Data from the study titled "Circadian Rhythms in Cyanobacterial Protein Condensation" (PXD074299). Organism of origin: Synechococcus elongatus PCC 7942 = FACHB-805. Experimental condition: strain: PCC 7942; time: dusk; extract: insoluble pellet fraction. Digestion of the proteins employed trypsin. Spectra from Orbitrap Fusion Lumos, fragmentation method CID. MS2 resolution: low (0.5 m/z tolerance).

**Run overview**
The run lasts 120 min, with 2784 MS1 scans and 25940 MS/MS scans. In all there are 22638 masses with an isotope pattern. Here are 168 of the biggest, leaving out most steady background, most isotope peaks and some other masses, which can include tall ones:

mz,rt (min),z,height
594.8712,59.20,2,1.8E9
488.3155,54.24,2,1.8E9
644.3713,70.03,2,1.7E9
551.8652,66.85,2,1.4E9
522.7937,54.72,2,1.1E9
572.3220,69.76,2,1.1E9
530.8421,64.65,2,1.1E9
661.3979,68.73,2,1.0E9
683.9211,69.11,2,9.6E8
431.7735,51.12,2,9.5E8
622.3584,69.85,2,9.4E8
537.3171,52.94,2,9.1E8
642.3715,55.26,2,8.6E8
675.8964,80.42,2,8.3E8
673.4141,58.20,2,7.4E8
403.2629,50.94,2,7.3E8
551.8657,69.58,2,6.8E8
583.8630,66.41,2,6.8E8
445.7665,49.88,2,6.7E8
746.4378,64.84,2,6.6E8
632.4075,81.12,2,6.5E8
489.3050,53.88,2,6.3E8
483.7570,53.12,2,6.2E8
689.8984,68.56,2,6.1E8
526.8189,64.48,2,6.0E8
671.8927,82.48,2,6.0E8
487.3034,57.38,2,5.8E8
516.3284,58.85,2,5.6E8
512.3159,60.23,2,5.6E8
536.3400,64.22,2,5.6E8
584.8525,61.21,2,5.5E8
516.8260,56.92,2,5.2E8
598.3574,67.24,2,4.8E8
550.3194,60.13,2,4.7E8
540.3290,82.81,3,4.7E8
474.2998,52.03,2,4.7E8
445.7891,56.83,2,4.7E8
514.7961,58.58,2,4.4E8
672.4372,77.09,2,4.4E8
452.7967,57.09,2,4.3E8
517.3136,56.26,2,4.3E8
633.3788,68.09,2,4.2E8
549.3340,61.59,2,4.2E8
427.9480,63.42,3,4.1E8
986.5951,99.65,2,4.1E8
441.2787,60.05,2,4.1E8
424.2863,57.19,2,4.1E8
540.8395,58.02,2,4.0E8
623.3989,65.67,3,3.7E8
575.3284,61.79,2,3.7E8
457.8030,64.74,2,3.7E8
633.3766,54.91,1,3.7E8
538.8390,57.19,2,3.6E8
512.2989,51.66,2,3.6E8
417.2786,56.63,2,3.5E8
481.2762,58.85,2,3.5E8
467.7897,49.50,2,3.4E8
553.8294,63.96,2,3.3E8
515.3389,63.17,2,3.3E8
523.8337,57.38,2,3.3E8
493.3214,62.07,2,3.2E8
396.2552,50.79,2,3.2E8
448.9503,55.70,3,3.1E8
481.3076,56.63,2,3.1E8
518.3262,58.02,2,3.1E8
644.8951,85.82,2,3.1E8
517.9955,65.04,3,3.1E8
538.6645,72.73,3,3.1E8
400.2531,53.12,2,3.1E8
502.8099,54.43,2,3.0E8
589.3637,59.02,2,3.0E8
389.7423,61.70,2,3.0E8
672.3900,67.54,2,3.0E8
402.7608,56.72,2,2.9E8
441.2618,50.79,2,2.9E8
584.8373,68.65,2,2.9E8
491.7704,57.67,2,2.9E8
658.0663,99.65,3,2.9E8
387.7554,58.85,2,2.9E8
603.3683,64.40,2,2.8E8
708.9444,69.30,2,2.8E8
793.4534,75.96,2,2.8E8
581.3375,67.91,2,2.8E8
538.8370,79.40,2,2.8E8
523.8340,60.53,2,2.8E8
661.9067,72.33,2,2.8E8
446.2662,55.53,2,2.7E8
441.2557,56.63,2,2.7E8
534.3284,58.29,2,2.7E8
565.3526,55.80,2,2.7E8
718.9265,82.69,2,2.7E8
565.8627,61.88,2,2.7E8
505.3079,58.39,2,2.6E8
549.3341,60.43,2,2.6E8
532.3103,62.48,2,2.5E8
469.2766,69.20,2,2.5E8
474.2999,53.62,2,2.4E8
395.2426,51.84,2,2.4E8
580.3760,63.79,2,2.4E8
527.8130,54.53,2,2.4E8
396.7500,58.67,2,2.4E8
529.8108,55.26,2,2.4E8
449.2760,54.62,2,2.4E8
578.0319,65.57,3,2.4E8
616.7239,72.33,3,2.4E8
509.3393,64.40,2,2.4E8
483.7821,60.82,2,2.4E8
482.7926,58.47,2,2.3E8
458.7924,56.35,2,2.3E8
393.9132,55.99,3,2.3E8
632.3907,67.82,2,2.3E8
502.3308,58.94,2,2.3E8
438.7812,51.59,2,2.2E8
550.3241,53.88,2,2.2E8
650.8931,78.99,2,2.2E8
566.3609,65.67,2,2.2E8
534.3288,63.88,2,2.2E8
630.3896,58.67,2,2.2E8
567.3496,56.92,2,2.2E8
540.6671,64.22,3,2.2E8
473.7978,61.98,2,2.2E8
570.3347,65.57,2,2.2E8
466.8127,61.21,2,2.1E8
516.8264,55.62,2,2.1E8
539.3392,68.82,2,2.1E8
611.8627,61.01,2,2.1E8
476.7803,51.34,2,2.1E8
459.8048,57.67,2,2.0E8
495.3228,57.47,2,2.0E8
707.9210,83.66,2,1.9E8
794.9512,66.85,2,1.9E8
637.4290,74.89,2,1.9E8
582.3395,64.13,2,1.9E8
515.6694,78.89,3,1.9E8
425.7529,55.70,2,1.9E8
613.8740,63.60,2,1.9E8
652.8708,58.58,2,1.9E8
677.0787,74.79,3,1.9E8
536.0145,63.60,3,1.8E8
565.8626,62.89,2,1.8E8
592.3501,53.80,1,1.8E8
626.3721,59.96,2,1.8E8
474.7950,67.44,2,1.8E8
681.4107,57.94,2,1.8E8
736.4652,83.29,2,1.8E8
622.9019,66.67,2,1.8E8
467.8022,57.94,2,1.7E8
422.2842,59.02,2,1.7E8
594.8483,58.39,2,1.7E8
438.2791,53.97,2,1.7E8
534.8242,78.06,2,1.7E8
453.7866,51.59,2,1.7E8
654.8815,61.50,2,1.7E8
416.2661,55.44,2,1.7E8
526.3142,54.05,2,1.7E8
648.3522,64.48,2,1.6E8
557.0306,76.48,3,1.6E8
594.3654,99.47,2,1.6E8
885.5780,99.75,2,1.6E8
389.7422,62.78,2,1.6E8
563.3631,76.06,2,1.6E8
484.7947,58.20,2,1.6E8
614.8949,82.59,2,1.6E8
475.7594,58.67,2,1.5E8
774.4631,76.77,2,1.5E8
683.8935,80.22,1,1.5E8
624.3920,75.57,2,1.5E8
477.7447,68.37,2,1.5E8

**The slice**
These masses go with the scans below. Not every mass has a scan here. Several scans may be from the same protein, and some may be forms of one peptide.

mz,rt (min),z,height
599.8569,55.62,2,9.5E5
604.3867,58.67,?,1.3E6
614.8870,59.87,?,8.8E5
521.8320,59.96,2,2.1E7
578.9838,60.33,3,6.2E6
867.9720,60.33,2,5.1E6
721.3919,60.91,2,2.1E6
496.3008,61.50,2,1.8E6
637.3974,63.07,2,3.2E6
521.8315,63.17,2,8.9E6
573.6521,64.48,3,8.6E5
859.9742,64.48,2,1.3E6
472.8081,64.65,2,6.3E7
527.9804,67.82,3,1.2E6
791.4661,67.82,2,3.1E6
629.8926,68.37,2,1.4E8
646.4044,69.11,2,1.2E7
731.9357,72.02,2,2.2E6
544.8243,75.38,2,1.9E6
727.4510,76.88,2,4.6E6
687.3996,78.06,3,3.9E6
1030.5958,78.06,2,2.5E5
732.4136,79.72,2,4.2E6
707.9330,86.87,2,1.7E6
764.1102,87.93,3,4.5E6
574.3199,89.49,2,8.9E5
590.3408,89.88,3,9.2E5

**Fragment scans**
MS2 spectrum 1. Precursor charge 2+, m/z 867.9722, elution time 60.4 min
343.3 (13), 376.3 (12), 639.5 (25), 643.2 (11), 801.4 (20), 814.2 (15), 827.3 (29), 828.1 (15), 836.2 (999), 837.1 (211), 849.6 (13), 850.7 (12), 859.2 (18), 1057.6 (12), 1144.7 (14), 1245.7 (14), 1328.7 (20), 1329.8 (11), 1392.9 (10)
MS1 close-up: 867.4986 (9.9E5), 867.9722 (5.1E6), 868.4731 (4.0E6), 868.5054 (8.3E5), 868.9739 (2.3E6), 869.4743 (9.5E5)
Assignment: [TMT6plex]-LM[Oxidation]TSGAQGTNAAVIR
Estimated probability: 90%
From: DNA recombination-mediator protein A (Synpcc7942_0864, Q31PX5)
Explained peaks:
m/z 801.4: y8
m/z 343.3: b1
m/z 639.5: b11 2+

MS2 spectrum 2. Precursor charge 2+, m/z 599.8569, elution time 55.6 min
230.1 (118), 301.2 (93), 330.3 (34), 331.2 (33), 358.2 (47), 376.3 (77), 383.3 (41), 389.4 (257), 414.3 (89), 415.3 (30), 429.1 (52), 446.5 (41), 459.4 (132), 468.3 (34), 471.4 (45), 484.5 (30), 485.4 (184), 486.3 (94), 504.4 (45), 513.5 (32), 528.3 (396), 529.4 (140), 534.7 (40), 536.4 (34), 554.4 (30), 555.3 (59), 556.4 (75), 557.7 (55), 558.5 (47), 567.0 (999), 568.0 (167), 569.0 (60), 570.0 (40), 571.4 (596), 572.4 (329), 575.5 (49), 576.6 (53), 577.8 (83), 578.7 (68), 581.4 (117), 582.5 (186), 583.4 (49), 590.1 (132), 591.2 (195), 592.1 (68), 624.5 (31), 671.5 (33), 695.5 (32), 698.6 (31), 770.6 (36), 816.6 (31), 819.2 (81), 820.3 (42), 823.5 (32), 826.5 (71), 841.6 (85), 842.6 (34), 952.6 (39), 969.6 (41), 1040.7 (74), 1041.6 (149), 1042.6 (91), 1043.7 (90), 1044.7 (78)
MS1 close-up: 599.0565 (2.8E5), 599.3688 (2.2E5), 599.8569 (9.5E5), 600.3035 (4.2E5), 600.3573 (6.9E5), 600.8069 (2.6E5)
Assignment: [TMT6plex]-QAVIGQPTR
Estimated probability: 90%
From: AB hydrolase-1 domain-containing protein (Synpcc7942_0234, Q31RQ3)
Explained peaks:
m/z 671.5: y6
m/z 770.6: y7
m/z 841.6: y8
m/z 358.2: b1
m/z 528.3: b3
m/z 698.6: b5
m/z 826.5: b6
m/z 823.5: y8-H2O
m/z 624.5: b4-NH3
m/z 330.3: a1
m/z 591.2: precursor-H2O 2+
m/z 529.4: b3 isotope
m/z 842.6: y8 isotope

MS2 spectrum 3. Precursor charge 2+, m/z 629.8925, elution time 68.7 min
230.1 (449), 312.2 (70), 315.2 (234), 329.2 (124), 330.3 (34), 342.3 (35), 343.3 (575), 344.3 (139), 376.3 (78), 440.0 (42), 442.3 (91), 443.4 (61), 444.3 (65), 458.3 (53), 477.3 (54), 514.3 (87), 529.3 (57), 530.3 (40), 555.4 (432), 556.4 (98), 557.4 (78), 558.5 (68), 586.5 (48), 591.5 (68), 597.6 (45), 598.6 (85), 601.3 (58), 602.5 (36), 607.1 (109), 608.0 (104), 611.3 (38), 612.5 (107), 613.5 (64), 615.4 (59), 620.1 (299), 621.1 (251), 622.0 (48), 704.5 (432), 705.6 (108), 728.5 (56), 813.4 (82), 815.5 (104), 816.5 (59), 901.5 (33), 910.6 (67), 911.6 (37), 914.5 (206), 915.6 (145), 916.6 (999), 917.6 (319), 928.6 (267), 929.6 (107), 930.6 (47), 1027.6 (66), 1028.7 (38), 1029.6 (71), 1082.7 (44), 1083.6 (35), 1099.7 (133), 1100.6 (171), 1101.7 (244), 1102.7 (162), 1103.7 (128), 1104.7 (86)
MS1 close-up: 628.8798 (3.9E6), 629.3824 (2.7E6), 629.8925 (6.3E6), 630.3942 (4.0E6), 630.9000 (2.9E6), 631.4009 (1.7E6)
Assignment: [TMT6plex]-LPDLNTK[TMT6plex]
Estimated probability: 95%
From: Large ribosomal subunit protein uL11 (rplK, Q31QK3)
Explained peaks:
m/z 376.3: y1
m/z 477.3: y2
m/z 591.5: y3
m/z 704.5: y4
m/z 916.6: y6
m/z 343.3: b1
m/z 555.4: b3
m/z 315.2: a1
m/z 556.4: b3 isotope
m/z 705.6: y4 isotope
m/z 917.6: y6 isotope

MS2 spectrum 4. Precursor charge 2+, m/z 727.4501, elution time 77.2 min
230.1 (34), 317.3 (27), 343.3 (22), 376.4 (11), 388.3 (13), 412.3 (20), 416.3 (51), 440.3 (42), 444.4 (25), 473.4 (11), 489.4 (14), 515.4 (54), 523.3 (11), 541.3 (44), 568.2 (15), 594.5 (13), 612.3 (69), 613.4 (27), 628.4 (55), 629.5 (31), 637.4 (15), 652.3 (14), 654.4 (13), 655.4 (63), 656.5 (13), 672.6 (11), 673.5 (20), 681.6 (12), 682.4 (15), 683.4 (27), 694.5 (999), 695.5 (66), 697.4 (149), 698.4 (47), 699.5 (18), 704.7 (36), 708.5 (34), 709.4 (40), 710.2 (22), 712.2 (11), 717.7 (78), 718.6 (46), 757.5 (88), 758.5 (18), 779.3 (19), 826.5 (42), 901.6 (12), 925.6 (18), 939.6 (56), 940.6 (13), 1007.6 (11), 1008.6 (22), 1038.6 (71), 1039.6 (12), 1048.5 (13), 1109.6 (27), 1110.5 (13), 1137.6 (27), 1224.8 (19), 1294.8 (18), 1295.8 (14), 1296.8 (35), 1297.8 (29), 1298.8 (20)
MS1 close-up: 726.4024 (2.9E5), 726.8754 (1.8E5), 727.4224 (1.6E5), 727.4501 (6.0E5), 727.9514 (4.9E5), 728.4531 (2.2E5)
Assignment: [TMT6plex]-SVVLEPAIALGR
Estimated probability: 99%
From: Gamma-glutamyltransferase. Threonine peptidase. MEROPS family T03 (Synpcc7942_0185, Q31RV2)
Explained peaks:
m/z 697.4: y7
m/z 939.6: y9
m/z 1137.6: y11
m/z 317.3: b1
m/z 515.4: b3
m/z 628.4: b4
m/z 757.5: b5
m/z 1109.6: b9
m/z 698.4: y7 isotope
m/z 758.5: b5 isotope
m/z 940.6: y9 isotope
m/z 1110.5: b9 isotope

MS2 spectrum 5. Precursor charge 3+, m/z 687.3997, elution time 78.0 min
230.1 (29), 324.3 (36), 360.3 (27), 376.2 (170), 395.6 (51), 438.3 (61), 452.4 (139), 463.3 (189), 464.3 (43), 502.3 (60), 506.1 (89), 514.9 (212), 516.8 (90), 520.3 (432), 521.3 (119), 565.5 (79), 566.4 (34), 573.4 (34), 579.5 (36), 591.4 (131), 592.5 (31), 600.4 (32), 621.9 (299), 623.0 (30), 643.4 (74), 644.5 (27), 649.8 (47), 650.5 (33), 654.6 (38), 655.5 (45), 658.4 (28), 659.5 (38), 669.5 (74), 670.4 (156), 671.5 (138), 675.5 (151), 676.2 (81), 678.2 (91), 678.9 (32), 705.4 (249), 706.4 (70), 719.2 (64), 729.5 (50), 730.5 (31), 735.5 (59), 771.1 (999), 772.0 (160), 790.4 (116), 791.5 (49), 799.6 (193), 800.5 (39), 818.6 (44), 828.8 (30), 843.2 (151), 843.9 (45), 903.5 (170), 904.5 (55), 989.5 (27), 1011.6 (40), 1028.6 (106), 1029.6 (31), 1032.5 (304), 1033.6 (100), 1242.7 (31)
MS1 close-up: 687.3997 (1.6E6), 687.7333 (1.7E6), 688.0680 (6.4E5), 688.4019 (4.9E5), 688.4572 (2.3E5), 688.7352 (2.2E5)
Assignment: [TMT6plex]-AGM[Oxidation]TLAIEPILNAGSK[TMT6plex]
Estimated probability: 99%
From: Methionine aminopeptidase (map, Q31KE3)
Explained peaks:
m/z 376.2: y1
m/z 463.3: y2
m/z 520.3: y3
m/z 591.4: y4
m/z 705.4: y5
m/z 818.6: y6
m/z 1028.6: y8
m/z 514.9: y8 2+
m/z 579.5: y9 2+
m/z 790.4: b6
m/z 903.5: b7
m/z 452.4: b7 2+
m/z 1032.5: b8
m/z 516.8: b8 2+
m/z 565.5: b9 2+
m/z 1242.7: b10
m/z 621.9: b10 2+
m/z 735.5: b12 2+
m/z 771.1: b13 2+
m/z 799.6: b14 2+
m/z 502.3: y3-H2O
m/z 573.4: y4-H2O
m/z 669.5: b11-H2O 2+
m/z 843.2: b15 2+ or y14-H2O 2+
m/z 464.3: y2 isotope
m/z 521.3: y3 isotope
m/z 592.5: y4 isotope
m/z 706.4: y5 isotope
m/z 791.5: b6 isotope
m/z 904.5: b7 isotope
m/z 1029.6: y8 isotope
m/z 1033.6: b8 isotope

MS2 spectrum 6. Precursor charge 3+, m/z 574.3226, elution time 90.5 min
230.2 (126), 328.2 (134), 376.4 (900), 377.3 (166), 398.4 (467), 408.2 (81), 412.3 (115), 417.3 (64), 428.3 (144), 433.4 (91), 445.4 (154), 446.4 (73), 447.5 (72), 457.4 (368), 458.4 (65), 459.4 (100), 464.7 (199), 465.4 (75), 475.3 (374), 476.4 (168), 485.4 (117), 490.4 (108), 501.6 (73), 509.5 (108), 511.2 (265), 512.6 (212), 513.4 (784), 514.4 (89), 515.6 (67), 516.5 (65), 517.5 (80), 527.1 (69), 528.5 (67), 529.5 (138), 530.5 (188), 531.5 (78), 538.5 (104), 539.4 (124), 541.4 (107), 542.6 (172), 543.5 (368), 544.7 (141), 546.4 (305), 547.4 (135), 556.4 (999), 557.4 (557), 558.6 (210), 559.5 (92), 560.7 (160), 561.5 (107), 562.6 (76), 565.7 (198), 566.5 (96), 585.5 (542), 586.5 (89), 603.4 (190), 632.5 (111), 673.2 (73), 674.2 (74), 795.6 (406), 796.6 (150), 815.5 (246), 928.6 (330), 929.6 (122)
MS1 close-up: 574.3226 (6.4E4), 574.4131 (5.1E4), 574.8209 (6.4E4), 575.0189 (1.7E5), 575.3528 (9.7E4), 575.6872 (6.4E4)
Assignment: unassigned

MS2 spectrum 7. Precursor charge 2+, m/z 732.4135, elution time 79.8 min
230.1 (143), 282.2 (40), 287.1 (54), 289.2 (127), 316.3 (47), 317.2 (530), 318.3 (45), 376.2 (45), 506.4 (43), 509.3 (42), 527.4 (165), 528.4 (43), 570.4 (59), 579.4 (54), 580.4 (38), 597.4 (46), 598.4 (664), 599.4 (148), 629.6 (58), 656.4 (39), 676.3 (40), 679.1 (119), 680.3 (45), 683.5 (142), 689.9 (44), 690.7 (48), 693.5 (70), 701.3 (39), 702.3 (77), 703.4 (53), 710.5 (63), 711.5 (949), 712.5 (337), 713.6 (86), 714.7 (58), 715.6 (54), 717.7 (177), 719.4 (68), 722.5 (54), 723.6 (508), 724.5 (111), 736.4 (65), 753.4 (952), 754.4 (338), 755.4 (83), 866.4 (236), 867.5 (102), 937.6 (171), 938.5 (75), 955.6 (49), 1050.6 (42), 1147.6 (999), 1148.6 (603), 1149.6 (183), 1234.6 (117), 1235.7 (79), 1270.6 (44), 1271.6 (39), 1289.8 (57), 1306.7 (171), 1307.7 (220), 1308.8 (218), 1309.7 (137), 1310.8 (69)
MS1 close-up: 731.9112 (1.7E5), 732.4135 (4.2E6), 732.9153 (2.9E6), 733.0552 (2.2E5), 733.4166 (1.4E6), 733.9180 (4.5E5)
Assignment: [TMT6plex]-SPLAIPFGNYR
Estimated probability: 99%
From: Gamma-glutamyltransferase. Threonine peptidase. MEROPS family T03 (Synpcc7942_0185, Q31RV2)
Explained peaks:
m/z 656.4: y5
m/z 753.4: y6
m/z 866.4: y7
m/z 937.6: y8
m/z 1050.6: y9
m/z 1147.6: y10
m/z 317.2: b1
m/z 527.4: b3
m/z 598.4: b4
m/z 711.5: b5
m/z 955.6: b7
m/z 1289.8: b10
m/z 736.4: y6-NH3
m/z 693.5: b5-H2O
m/z 289.2: a1
m/z 570.4: a4
m/z 683.5: a5
m/z 723.6: precursor-H2O 2+
m/z 528.4: b3 isotope
m/z 599.4: b4 isotope
m/z 712.5: b5 isotope
m/z 754.4: y6 isotope
m/z 867.5: y7 isotope
m/z 938.5: y8 isotope
m/z 1148.6: y10 isotope

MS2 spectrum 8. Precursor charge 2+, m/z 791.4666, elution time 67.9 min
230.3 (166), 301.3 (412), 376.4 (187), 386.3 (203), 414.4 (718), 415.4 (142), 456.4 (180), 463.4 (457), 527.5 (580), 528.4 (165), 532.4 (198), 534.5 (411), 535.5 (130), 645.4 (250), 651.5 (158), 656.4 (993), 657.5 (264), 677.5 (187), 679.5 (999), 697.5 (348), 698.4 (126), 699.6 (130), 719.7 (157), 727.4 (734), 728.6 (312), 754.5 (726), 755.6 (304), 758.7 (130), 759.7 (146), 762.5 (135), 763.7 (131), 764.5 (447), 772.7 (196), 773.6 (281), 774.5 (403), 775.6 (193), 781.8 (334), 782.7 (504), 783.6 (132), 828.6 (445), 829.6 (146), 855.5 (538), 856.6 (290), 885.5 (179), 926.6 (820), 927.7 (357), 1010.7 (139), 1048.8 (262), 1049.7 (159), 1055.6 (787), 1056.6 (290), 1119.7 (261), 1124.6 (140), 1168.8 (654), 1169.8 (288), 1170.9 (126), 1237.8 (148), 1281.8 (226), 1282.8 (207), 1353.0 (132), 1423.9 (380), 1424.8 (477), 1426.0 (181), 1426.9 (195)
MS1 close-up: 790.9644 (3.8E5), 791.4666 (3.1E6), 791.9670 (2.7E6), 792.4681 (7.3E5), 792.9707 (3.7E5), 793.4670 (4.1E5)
Assignment: [TMT6plex]-AIIEATGYASK[TMT6plex]
Estimated probability: 99%
From: ABC-type nitrate/sulfonate/bicarbonate transport systems periplasmic components-like (Synpcc7942_2107, Q31LD2)
Explained peaks:
m/z 376.4: y1
m/z 463.4: y2
m/z 534.5: y3
m/z 697.5: y4
m/z 754.5: y5
m/z 855.5: y6
m/z 926.6: y7
m/z 1055.6: y8
m/z 1168.8: y9
m/z 1281.8: y10
m/z 301.3: b1
m/z 414.4: b2
m/z 527.5: b3
m/z 656.4: b4
m/z 727.4: b5
m/z 828.6: b6
m/z 885.5: b7
m/z 1048.8: b8
m/z 1119.7: b9
m/z 679.5: y4-H2O
m/z 386.3: a2
m/z 782.7: precursor-H2O 2+
m/z 415.4: b2 isotope
m/z 528.4: b3 isotope
m/z 535.5: y3 isotope
m/z 657.5: b4 isotope
m/z 698.4: y4 isotope
m/z 728.6: b5 isotope
m/z 755.6: y5 isotope
m/z 829.6: b6 isotope
m/z 856.6: y6 isotope
m/z 927.7: y7 isotope
m/z 1049.7: b8 isotope
m/z 1056.6: y8 isotope
m/z 1169.8: y9 isotope
m/z 1282.8: y10 isotope

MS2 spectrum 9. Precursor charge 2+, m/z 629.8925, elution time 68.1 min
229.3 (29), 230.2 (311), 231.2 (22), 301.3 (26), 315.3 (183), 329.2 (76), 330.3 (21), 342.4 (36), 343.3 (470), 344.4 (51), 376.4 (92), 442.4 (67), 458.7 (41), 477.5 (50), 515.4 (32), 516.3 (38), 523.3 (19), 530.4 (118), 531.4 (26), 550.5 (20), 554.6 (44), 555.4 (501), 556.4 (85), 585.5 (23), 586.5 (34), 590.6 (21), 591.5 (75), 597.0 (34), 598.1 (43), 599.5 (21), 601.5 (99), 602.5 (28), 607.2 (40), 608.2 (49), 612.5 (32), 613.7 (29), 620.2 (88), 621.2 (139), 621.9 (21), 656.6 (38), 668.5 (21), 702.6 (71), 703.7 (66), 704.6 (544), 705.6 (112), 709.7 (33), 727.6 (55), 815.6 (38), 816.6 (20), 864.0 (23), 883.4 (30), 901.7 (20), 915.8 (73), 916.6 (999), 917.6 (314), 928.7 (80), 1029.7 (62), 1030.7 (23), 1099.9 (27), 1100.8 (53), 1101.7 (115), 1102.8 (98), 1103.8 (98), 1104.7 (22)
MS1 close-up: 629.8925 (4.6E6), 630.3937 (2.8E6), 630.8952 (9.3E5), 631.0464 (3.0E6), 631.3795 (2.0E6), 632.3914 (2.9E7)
Same precursor as scan 3. Recurring here: that scan's b1, b3, y1, y2, y3, y4 and y6.
Assignment: [TMT6plex]-LPDLNTK[TMT6plex]
Estimated probability: 90%
From: Large ribosomal subunit protein uL11 (rplK, Q31QK3)
Explained peaks:
m/z 376.4: y1
m/z 477.5: y2
m/z 591.5: y3
m/z 704.6: y4
m/z 916.6: y6
m/z 343.3: b1
m/z 555.4: b3
m/z 668.5: b4
m/z 315.3: a1
m/z 621.2: precursor-H2O 2+
m/z 556.4: b3 isotope
m/z 705.6: y4 isotope
m/z 917.6: y6 isotope

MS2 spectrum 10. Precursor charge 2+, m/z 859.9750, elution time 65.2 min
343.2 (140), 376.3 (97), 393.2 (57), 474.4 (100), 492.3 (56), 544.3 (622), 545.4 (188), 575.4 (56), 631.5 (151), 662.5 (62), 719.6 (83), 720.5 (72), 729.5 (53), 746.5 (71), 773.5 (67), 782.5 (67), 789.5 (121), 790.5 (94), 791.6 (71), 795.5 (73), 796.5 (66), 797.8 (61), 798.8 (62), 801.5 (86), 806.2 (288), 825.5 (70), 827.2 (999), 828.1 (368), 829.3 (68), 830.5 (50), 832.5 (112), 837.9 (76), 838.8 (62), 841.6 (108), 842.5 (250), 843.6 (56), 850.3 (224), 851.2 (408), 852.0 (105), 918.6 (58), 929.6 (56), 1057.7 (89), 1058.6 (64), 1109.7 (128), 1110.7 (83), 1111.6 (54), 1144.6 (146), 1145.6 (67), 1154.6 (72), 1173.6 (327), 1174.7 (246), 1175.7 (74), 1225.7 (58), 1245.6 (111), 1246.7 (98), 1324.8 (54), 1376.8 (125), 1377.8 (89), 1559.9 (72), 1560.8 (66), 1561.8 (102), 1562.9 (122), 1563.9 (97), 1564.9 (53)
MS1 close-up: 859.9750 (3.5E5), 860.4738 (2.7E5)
Assignment: [TMT6plex]-LMTSGAQGTNAAVIR
Estimated probability: 99%
From: DNA recombination-mediator protein A (Synpcc7942_0864, Q31PX5)
Explained peaks:
m/z 801.5: y8
m/z 929.6: y9
m/z 1057.7: y11
m/z 1144.6: y12
m/z 1245.6: y13
m/z 1376.8: y14
m/z 343.2: b1
m/z 474.4: b2
m/z 575.4: b3
m/z 662.5: b4
m/z 918.6: b7
m/z 773.5: b6-NH3
m/z 1173.6: b10-NH3
m/z 851.2: precursor-H2O 2+
m/z 1145.6: y12 isotope
m/z 1174.7: b10-NH3 isotope
m/z 1246.7: y13 isotope
m/z 1377.8: y14 isotope

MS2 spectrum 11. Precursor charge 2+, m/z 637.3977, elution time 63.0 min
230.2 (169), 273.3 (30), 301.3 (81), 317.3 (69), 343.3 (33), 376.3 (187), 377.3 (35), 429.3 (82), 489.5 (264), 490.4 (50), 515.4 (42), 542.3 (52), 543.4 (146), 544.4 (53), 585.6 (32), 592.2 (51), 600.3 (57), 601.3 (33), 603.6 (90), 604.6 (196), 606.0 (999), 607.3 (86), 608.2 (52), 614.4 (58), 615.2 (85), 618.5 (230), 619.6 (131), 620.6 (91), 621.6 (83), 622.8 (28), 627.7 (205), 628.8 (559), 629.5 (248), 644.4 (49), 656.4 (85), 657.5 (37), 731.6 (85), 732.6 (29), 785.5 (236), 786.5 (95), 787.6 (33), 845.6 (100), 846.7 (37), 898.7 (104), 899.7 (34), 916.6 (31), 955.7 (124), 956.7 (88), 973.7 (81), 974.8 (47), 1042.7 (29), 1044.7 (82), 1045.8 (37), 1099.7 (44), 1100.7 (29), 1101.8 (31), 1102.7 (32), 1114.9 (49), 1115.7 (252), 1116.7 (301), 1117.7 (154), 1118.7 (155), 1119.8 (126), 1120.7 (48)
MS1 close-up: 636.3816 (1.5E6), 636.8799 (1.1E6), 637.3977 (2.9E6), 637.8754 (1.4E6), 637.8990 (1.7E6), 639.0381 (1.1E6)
Assignment: [TMT6plex]-AQNIELK[TMT6plex]
Estimated probability: 99%
From: Cyclic nucleotide-binding domain (cNMP-BD) protein (Synpcc7942_1905, Q31LY4)
Explained peaks:
m/z 376.3: y1
m/z 489.5: y2
m/z 618.5: y3
m/z 731.6: y4
m/z 845.6: y5
m/z 973.7: y6
m/z 301.3: b1
m/z 429.3: b2
m/z 543.4: b3
m/z 656.4: b4
m/z 785.5: b5
m/z 898.7: b6
m/z 955.7: y6-H2O
m/z 273.3: a1
m/z 515.4: a3
m/z 628.8: precursor-H2O 2+
m/z 377.3: y1 isotope
m/z 490.4: y2 isotope
m/z 544.4: b3 isotope
m/z 657.5: b4 isotope
m/z 732.6: y4 isotope
m/z 786.5: b5 isotope
m/z 846.7: y5 isotope
m/z 899.7: b6 isotope
m/z 956.7: y6-H2O isotope
m/z 974.8: y6 isotope

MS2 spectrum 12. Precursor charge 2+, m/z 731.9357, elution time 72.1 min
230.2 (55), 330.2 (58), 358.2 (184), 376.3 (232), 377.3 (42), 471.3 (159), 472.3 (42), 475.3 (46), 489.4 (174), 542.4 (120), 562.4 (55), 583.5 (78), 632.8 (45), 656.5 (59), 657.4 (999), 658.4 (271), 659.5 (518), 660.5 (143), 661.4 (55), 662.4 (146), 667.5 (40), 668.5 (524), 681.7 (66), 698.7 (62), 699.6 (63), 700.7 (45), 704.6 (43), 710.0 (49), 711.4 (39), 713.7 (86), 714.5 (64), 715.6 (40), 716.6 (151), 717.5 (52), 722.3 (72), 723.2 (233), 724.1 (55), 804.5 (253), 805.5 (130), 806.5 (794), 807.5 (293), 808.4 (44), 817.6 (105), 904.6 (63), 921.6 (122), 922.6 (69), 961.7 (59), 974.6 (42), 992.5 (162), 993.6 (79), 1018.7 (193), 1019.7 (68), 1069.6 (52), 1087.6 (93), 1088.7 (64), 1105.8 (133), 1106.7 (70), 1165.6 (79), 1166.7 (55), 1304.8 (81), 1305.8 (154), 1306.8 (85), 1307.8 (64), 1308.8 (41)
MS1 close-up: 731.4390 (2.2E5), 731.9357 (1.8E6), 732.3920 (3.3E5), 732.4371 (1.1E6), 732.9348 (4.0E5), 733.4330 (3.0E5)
Assignment: [TMT6plex]-QLADFPSVK[TMT6plex]
Estimated probability: 99%
From: AB hydrolase-1 domain-containing protein (Synpcc7942_0234, Q31RQ3)
Explained peaks:
m/z 376.3: y1
m/z 475.3: y2
m/z 562.4: y3
m/z 659.5: y4
m/z 806.5: y5
m/z 921.6: y6
m/z 992.5: y7
m/z 1105.8: y8
m/z 358.2: b1
m/z 471.3: b2
m/z 542.4: b3
m/z 657.4: b4
m/z 804.5: b5
m/z 1087.6: b8
m/z 904.6: y6-NH3
m/z 974.6: y7-H2O
m/z 1069.6: b8-H2O
m/z 723.2: precursor-H2O 2+
m/z 377.3: y1 isotope
m/z 472.3: b2 isotope
m/z 658.4: b4 isotope
m/z 660.5: y4 isotope
m/z 805.5: b5 isotope
m/z 807.5: y5 isotope
m/z 922.6: y6 isotope
m/z 993.6: y7 isotope
m/z 1106.7: y8 isotope

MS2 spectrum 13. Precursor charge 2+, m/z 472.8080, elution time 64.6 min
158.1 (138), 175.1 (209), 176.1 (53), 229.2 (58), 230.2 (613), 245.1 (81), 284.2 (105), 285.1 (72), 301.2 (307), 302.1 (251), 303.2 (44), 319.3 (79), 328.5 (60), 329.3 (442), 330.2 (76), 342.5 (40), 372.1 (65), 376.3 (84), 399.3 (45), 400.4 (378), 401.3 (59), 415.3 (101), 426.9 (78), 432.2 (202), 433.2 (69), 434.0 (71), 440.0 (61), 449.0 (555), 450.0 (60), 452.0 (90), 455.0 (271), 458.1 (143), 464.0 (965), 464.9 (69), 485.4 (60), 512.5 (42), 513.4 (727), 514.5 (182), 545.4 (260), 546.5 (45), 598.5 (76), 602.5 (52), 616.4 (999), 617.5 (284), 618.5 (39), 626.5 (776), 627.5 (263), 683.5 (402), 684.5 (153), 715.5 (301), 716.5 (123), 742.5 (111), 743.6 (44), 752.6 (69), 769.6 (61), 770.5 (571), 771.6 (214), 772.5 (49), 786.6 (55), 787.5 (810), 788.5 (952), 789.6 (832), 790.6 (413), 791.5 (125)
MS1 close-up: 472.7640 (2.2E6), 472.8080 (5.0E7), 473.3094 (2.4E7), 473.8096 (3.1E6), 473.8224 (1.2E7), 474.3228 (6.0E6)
Assignment: [TMT6plex]-VAILGSR
Estimated probability: 99%
From: DNA recombination-mediator protein A (Synpcc7942_0864, Q31PX5)
Explained peaks:
m/z 175.1: y1
m/z 319.3: y3
m/z 432.2: y4
m/z 545.4: y5
m/z 616.4: y6
m/z 329.3: b1
m/z 400.4: b2
m/z 513.4: b3
m/z 626.5: b4
m/z 683.5: b5
m/z 770.5: b6
m/z 158.1: y1-NH3
m/z 245.1: y2-NH3
m/z 415.3: y4-NH3
m/z 752.6: b6-H2O
m/z 301.2: a1
m/z 485.4: a3
m/z 742.5: a6
m/z 464.0: precursor-H2O 2+
m/z 401.3: b2 isotope
m/z 433.2: y4 isotope
m/z 514.5: b3 isotope
m/z 546.5: y5 isotope
m/z 617.5: y6 isotope
m/z 627.5: b4 isotope
m/z 684.5: b5 isotope
m/z 771.6: b6 isotope

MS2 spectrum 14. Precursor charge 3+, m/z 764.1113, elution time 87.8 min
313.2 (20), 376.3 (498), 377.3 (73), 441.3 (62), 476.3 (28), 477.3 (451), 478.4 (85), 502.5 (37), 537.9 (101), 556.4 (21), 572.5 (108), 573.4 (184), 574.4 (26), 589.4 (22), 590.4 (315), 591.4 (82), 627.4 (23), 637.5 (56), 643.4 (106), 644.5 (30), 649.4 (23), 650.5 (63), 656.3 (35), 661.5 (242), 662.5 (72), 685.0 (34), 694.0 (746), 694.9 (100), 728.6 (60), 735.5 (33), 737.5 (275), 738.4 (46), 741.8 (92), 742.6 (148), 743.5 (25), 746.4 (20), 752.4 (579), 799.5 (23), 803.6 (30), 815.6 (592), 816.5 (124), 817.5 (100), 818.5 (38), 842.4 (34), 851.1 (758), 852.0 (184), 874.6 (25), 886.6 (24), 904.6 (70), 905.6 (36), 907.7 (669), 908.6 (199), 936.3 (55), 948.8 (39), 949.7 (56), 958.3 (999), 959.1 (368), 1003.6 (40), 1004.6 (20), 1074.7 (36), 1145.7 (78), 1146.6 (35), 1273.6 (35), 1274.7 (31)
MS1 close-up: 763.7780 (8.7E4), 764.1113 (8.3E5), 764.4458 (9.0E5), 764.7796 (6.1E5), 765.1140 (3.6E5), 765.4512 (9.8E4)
Assignment: [TMT6plex]-QAQVFAEAAQLSGVALTK[TMT6plex]
Estimated probability: 99%
From: Signal recognition particle receptor FtsY (ftsY, Q31KB7)
Explained peaks:
m/z 376.3: y1
m/z 477.3: y2
m/z 590.4: y3
m/z 661.5: y4
m/z 817.5: y6
m/z 904.6: y7
m/z 656.3: b4
m/z 803.6: b5
m/z 874.6: b6
m/z 1003.6: b7
m/z 1074.7: b8
m/z 537.9: b8 2+
m/z 1273.6: b10
m/z 637.5: b10 2+
m/z 694.0: b11 2+
m/z 737.5: b12 2+
m/z 815.6: b14 2+
m/z 851.1: b15 2+
m/z 907.7: b16 2+
m/z 958.3: b17 2+
m/z 572.5: y3-H2O
m/z 643.4: y4-H2O
m/z 742.6: y5-H2O
m/z 799.5: y6-H2O
m/z 886.6: y7-H2O
m/z 573.4: b9 2+ or y9 2+
m/z 377.3: y1 isotope
m/z 478.4: y2 isotope
m/z 591.4: y3 isotope
m/z 662.5: y4 isotope
m/z 818.5: y6 isotope
m/z 905.6: y7 isotope
m/z 1004.6: b7 isotope
m/z 1274.7: b10 isotope

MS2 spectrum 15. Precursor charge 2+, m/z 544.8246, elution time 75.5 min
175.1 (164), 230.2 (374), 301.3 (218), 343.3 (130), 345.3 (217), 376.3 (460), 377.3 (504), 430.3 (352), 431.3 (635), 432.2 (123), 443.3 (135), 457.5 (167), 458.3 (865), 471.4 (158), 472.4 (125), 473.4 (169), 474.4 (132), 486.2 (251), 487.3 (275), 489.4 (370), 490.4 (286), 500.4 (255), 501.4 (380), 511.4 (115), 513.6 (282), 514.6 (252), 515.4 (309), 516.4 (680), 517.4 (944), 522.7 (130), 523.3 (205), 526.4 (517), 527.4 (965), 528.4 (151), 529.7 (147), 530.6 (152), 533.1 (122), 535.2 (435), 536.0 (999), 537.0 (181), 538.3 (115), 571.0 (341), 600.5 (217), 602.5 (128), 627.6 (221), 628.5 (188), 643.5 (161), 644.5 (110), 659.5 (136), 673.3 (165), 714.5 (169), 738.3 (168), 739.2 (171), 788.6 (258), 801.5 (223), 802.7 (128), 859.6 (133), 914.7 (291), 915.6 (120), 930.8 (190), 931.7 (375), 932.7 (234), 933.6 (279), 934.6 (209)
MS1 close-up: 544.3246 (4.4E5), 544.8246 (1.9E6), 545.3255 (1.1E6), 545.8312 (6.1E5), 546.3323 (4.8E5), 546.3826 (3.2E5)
Assignment: [TMT6plex]-AWLNSLR
Estimated probability: 90%
From: Cobyric acid synthase (cobQ, Q31RS6)
Explained peaks:
m/z 175.1: y1
m/z 489.4: y4
m/z 602.5: y5
m/z 788.6: y6
m/z 301.3: b1
m/z 487.3: b2
m/z 600.5: b3
m/z 714.5: b4
m/z 801.5: b5
m/z 914.7: b6
m/z 471.4: y4-H2O
m/z 536.0: precursor-H2O 2+
m/z 802.7: b5 isotope
m/z 915.6: b6 isotope

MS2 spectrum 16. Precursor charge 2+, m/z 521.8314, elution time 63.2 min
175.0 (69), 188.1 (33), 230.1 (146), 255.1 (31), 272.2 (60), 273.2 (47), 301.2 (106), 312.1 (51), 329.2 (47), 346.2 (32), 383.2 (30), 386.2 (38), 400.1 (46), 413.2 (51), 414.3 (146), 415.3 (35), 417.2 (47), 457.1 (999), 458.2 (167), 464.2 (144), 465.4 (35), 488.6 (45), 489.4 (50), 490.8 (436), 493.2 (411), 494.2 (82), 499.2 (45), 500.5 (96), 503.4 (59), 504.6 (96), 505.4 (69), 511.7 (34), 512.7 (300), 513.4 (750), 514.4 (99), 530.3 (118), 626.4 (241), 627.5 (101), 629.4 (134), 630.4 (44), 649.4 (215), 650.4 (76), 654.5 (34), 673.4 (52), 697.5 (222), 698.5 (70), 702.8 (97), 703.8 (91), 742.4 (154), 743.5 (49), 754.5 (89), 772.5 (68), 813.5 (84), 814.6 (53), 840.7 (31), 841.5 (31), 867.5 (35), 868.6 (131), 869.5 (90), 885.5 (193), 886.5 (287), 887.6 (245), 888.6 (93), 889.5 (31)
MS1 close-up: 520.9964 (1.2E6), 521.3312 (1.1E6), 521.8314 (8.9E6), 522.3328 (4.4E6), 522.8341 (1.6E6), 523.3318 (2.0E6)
Assignment: [TMT6plex]-ALVLAGNR
Estimated probability: 99%
From: DNA recombination-mediator protein A (Synpcc7942_0864, Q31PX5)
Explained peaks:
m/z 175.0: y1
m/z 346.2: y3
m/z 417.2: y4
m/z 530.3: y5
m/z 629.4: y6
m/z 742.4: y7
m/z 301.2: b1
m/z 414.3: b2
m/z 626.4: b4
m/z 697.5: b5
m/z 754.5: b6
m/z 868.6: b7
m/z 272.2: y2-NH3
m/z 329.2: y3-NH3
m/z 386.2: a2
m/z 512.7: precursor-H2O 2+
m/z 415.3: b2 isotope
m/z 627.5: b4 isotope
m/z 630.4: y6 isotope
m/z 698.5: b5 isotope
m/z 743.5: y7 isotope
m/z 869.5: b7 isotope

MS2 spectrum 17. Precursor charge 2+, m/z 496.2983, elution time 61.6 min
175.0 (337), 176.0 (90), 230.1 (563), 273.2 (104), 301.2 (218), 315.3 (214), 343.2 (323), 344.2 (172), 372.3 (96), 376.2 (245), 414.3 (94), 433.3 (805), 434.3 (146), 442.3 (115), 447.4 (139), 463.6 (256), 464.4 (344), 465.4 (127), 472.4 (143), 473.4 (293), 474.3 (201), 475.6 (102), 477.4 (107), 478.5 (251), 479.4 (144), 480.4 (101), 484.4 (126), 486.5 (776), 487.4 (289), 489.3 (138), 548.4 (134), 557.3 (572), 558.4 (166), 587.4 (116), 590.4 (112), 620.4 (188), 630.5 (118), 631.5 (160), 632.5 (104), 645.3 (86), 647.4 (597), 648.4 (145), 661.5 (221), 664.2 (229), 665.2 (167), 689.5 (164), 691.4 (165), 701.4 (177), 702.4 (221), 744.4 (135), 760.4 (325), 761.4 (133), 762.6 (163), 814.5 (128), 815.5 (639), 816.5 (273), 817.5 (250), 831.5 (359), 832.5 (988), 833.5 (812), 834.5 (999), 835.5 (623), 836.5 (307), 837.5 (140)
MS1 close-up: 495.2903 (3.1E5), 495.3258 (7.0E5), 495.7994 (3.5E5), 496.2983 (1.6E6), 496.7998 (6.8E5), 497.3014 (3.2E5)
Assignment: [TMT6plex]-AAFAAVGR
Estimated probability: 90%
From: Glycolate oxidase subunit GlcD (Synpcc7942_0276, Q31RL1)
Explained peaks:
m/z 175.0: y1
m/z 473.4: y5
m/z 620.4: y6
m/z 691.4: y7
m/z 301.2: b1
m/z 372.3: b2
m/z 590.4: b4
m/z 661.5: b5
m/z 760.4: b6
m/z 273.2: a1
m/z 761.4: b6 isotope

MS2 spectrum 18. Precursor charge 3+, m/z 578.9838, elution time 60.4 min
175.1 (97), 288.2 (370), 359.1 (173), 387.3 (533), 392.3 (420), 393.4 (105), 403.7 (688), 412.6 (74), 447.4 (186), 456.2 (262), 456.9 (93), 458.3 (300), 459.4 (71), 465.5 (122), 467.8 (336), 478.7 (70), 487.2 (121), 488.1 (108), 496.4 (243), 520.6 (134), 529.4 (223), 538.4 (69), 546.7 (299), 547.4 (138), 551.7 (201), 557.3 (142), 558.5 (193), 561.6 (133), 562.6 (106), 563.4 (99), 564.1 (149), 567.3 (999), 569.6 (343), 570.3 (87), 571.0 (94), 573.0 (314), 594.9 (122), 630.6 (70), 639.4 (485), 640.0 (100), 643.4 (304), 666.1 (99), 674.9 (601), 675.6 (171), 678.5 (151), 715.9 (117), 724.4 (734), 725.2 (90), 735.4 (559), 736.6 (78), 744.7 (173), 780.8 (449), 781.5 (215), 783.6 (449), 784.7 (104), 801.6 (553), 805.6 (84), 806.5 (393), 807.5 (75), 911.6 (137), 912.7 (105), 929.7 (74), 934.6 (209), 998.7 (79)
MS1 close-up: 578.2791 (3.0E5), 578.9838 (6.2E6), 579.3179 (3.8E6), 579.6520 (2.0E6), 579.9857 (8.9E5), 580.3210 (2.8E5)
Compared with scan 10, this peptide measures about 15.99 Da heavier. Shared peaks include that scan's y8 and y9. Moved by the same mass: that scan's b4 to 678.5, b7 to 934.6.
Assignment: [TMT6plex]-LM[Oxidation]TSGAQGTNAAVIR
Estimated probability: 99%
From: DNA recombination-mediator protein A (Synpcc7942_0864, Q31PX5)
Explained peaks:
m/z 175.1: y1
m/z 288.2: y2
m/z 387.3: y3
m/z 458.3: y4
m/z 529.4: y5
m/z 643.4: y6
m/z 801.6: y8
m/z 929.7: y9
m/z 465.5: y9 2+
m/z 678.5: b4
m/z 735.4: b5
m/z 806.5: b6
m/z 934.6: b7
m/z 467.8: b7 2+
m/z 496.4: b8 2+
m/z 546.7: b9 2+
m/z 639.4: b11 2+
m/z 674.9: b12 2+
m/z 724.4: b13 2+
m/z 780.8: b14 2+
m/z 594.9: b10-H2O 2+
m/z 630.6: b11-H2O 2+
m/z 666.1: b12-H2O 2+
m/z 459.4: y4 isotope
m/z 736.6: b5 isotope
m/z 807.5: b6 isotope

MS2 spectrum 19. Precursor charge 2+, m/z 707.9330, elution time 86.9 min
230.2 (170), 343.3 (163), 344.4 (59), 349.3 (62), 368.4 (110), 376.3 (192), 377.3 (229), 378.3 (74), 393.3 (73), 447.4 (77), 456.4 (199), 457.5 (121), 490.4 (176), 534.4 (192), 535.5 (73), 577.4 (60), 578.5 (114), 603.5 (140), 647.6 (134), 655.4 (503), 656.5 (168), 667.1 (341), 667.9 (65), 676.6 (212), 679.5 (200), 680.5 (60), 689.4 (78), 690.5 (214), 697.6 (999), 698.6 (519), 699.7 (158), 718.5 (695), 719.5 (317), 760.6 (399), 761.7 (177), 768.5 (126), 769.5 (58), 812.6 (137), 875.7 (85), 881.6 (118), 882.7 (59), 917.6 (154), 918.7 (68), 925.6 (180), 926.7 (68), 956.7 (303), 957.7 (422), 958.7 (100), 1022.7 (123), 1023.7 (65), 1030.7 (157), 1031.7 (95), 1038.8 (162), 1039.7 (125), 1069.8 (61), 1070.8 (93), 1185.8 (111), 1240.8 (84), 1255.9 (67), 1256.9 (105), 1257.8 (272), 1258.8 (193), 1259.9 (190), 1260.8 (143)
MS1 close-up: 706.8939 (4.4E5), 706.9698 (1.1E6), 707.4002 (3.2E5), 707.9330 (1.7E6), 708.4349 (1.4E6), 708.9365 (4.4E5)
Assignment: [TMT6plex]-FLIDAQLPIR
Estimated probability: 99%
From: DUF5615 domain-containing protein (Synpcc7942_0532, Q31QV5)
Explained peaks:
m/z 697.6: y6
m/z 812.6: y7
m/z 925.6: y8
m/z 1038.8: y9
m/z 377.3: b1
m/z 490.4: b2
m/z 603.5: b3
m/z 718.5: b4
m/z 917.6: b6
m/z 1030.7: b7
m/z 1240.8: b9
m/z 368.4: y3-NH3
m/z 679.5: y6-H2O
m/z 690.5: a4
m/z 378.3: b1 isotope
m/z 698.6: y6 isotope
m/z 719.5: b4 isotope
m/z 918.7: b6 isotope
m/z 926.7: y8 isotope
m/z 1031.7: b7 isotope
m/z 1039.7: y9 isotope

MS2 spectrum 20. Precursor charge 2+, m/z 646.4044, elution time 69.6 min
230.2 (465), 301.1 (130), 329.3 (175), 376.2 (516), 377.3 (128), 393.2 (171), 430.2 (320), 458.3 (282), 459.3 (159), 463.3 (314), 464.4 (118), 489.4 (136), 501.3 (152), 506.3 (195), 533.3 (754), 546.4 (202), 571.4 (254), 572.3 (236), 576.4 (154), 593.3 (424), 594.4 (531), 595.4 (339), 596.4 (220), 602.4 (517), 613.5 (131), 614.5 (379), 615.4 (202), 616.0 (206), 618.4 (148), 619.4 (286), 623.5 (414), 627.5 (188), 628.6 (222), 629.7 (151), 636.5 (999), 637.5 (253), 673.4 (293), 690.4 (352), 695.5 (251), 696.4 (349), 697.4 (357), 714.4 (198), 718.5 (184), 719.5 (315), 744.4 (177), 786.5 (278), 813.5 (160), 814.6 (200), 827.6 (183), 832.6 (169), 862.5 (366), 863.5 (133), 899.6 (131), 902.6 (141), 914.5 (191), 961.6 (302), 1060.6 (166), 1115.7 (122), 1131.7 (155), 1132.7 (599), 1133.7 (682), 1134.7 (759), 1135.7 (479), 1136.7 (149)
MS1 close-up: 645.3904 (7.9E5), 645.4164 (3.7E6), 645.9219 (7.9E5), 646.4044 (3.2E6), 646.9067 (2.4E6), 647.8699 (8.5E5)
Assignment: [TMT6plex]-YILAPEK[TMT6plex]
Estimated probability: 90%
From: Signal recognition particle receptor FtsY (ftsY, Q31KB7)
Explained peaks:
m/z 376.2: y1
m/z 602.4: y3
m/z 673.4: y4
m/z 786.5: y5
m/z 899.6: y6
m/z 393.2: b1
m/z 506.3: b2
m/z 619.4: b3
m/z 690.4: b4
m/z 377.3: y1 isotope

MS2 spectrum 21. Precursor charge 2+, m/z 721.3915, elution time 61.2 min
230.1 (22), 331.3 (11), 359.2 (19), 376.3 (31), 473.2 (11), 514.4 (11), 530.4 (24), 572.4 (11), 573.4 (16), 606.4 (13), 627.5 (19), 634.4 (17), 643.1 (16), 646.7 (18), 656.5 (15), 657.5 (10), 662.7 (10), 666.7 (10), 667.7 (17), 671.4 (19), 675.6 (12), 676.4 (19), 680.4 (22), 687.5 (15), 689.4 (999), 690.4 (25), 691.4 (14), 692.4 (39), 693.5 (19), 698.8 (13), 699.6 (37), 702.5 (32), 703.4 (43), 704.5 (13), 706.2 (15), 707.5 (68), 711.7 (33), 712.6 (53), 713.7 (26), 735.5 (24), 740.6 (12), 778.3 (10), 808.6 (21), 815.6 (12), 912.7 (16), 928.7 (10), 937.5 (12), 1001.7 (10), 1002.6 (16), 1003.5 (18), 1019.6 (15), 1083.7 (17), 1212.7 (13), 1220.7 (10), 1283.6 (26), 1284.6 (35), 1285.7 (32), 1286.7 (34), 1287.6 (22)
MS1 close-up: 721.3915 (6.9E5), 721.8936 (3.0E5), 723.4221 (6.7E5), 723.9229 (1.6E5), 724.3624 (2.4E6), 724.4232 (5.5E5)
Assignment: [TMT6plex]-EM[Oxidation]GATPSFK[TMT6plex]
Estimated probability: 98%
From: Methionine aminopeptidase (map, Q31KE3)
Explained peaks:
m/z 376.3: y1
m/z 707.5: y4
m/z 808.6: y5
m/z 735.5: b5
m/z 689.4: y4-H2O
m/z 712.6: precursor-H2O 2+

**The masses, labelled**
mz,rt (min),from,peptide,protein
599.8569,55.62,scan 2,[TMT6plex]-QAVIGQPTR,AB hydrolase-1 domain-containing protein (Q31RQ3)
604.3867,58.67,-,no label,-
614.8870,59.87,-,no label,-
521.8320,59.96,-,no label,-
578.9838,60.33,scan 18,[TMT6plex]-LM[Oxidation]TSGAQGTNAAVIR,DNA recombination-mediator protein A (Q31PX5)
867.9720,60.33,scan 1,[TMT6plex]-LM[Oxidation]TSGAQGTNAAVIR,DNA recombination-mediator protein A (Q31PX5)
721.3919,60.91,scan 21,[TMT6plex]-EM[Oxidation]GATPSFK[TMT6plex],map
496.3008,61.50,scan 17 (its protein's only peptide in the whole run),[TMT6plex]-AAFAAVGR,Glycolate oxidase subunit GlcD (Q31RL1) (rests on one peptide)
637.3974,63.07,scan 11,[TMT6plex]-AQNIELK[TMT6plex],Cyclic nucleotide-binding domain (cNMP-BD) protein (Q31LY4)
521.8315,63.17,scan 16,[TMT6plex]-ALVLAGNR,DNA recombination-mediator protein A (Q31PX5)
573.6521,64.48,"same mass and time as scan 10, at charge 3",[TMT6plex]-LMTSGAQGTNAAVIR,DNA recombination-mediator protein A (Q31PX5)
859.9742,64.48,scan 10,[TMT6plex]-LMTSGAQGTNAAVIR,DNA recombination-mediator protein A (Q31PX5)
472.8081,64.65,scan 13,[TMT6plex]-VAILGSR,DNA recombination-mediator protein A (Q31PX5)
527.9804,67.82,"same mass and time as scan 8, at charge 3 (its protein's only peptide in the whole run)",[TMT6plex]-AIIEATGYASK[TMT6plex],ABC-type nitrate/sulfonate/bicarbonate transport systems periplasmic components-like (Q31LD2) (rests on one peptide)
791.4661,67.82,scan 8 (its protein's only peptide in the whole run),[TMT6plex]-AIIEATGYASK[TMT6plex],ABC-type nitrate/sulfonate/bicarbonate transport systems periplasmic components-like (Q31LD2) (rests on one peptide)
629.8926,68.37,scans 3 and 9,[TMT6plex]-LPDLNTK[TMT6plex],rplK
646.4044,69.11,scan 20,[TMT6plex]-YILAPEK[TMT6plex],ftsY
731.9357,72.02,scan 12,[TMT6plex]-QLADFPSVK[TMT6plex],AB hydrolase-1 domain-containing protein (Q31RQ3)
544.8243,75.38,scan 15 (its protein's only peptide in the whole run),[TMT6plex]-AWLNSLR,cobQ (rests on one peptide)
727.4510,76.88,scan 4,[TMT6plex]-SVVLEPAIALGR,Gamma-glutamyltransferase. Threonine peptidase. MEROPS family T03 (Q31RV2)
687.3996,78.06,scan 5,[TMT6plex]-AGM[Oxidation]TLAIEPILNAGSK[TMT6plex],map
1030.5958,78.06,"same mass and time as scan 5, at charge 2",[TMT6plex]-AGM[Oxidation]TLAIEPILNAGSK[TMT6plex],map
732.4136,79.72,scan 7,[TMT6plex]-SPLAIPFGNYR,Gamma-glutamyltransferase. Threonine peptidase. MEROPS family T03 (Q31RV2)
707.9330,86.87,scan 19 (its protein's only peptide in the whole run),[TMT6plex]-FLIDAQLPIR,DUF5615 domain-containing protein (Q31QV5) (rests on one peptide)
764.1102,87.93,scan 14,[TMT6plex]-QAQVFAEAAQLSGVALTK[TMT6plex],ftsY
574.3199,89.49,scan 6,no label,-
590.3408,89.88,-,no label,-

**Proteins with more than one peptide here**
- Scans 1, 10, 13, 16 and 18: 3 peptides of DNA recombination-mediator protein A (Synpcc7942_0864, Q31PX5). These scans cover residues 33-39 and 55-77 of its 172 residues.
- Scans 2 and 12: 2 peptides of AB hydrolase-1 domain-containing protein (Synpcc7942_0234, Q31RQ3). These scans cover residues 125-133 and 286-294 of its 330 residues.
- Scans 4 and 7: 2 peptides of Gamma-glutamyltransferase. Threonine peptidase. MEROPS family T03 (Synpcc7942_0185, Q31RV2). These scans cover residues 127-138 and 234-244 of its 508 residues.
- Scans 5 and 21: 2 peptides of Methionine aminopeptidase (map, Q31KE3). These scans cover residues 74-82 and 220-235 of its 277 residues.
- Scans 14 and 20: 2 peptides of Signal recognition particle receptor FtsY (ftsY, Q31KB7). These scans cover residues 306-312 and 453-470 of its 518 residues.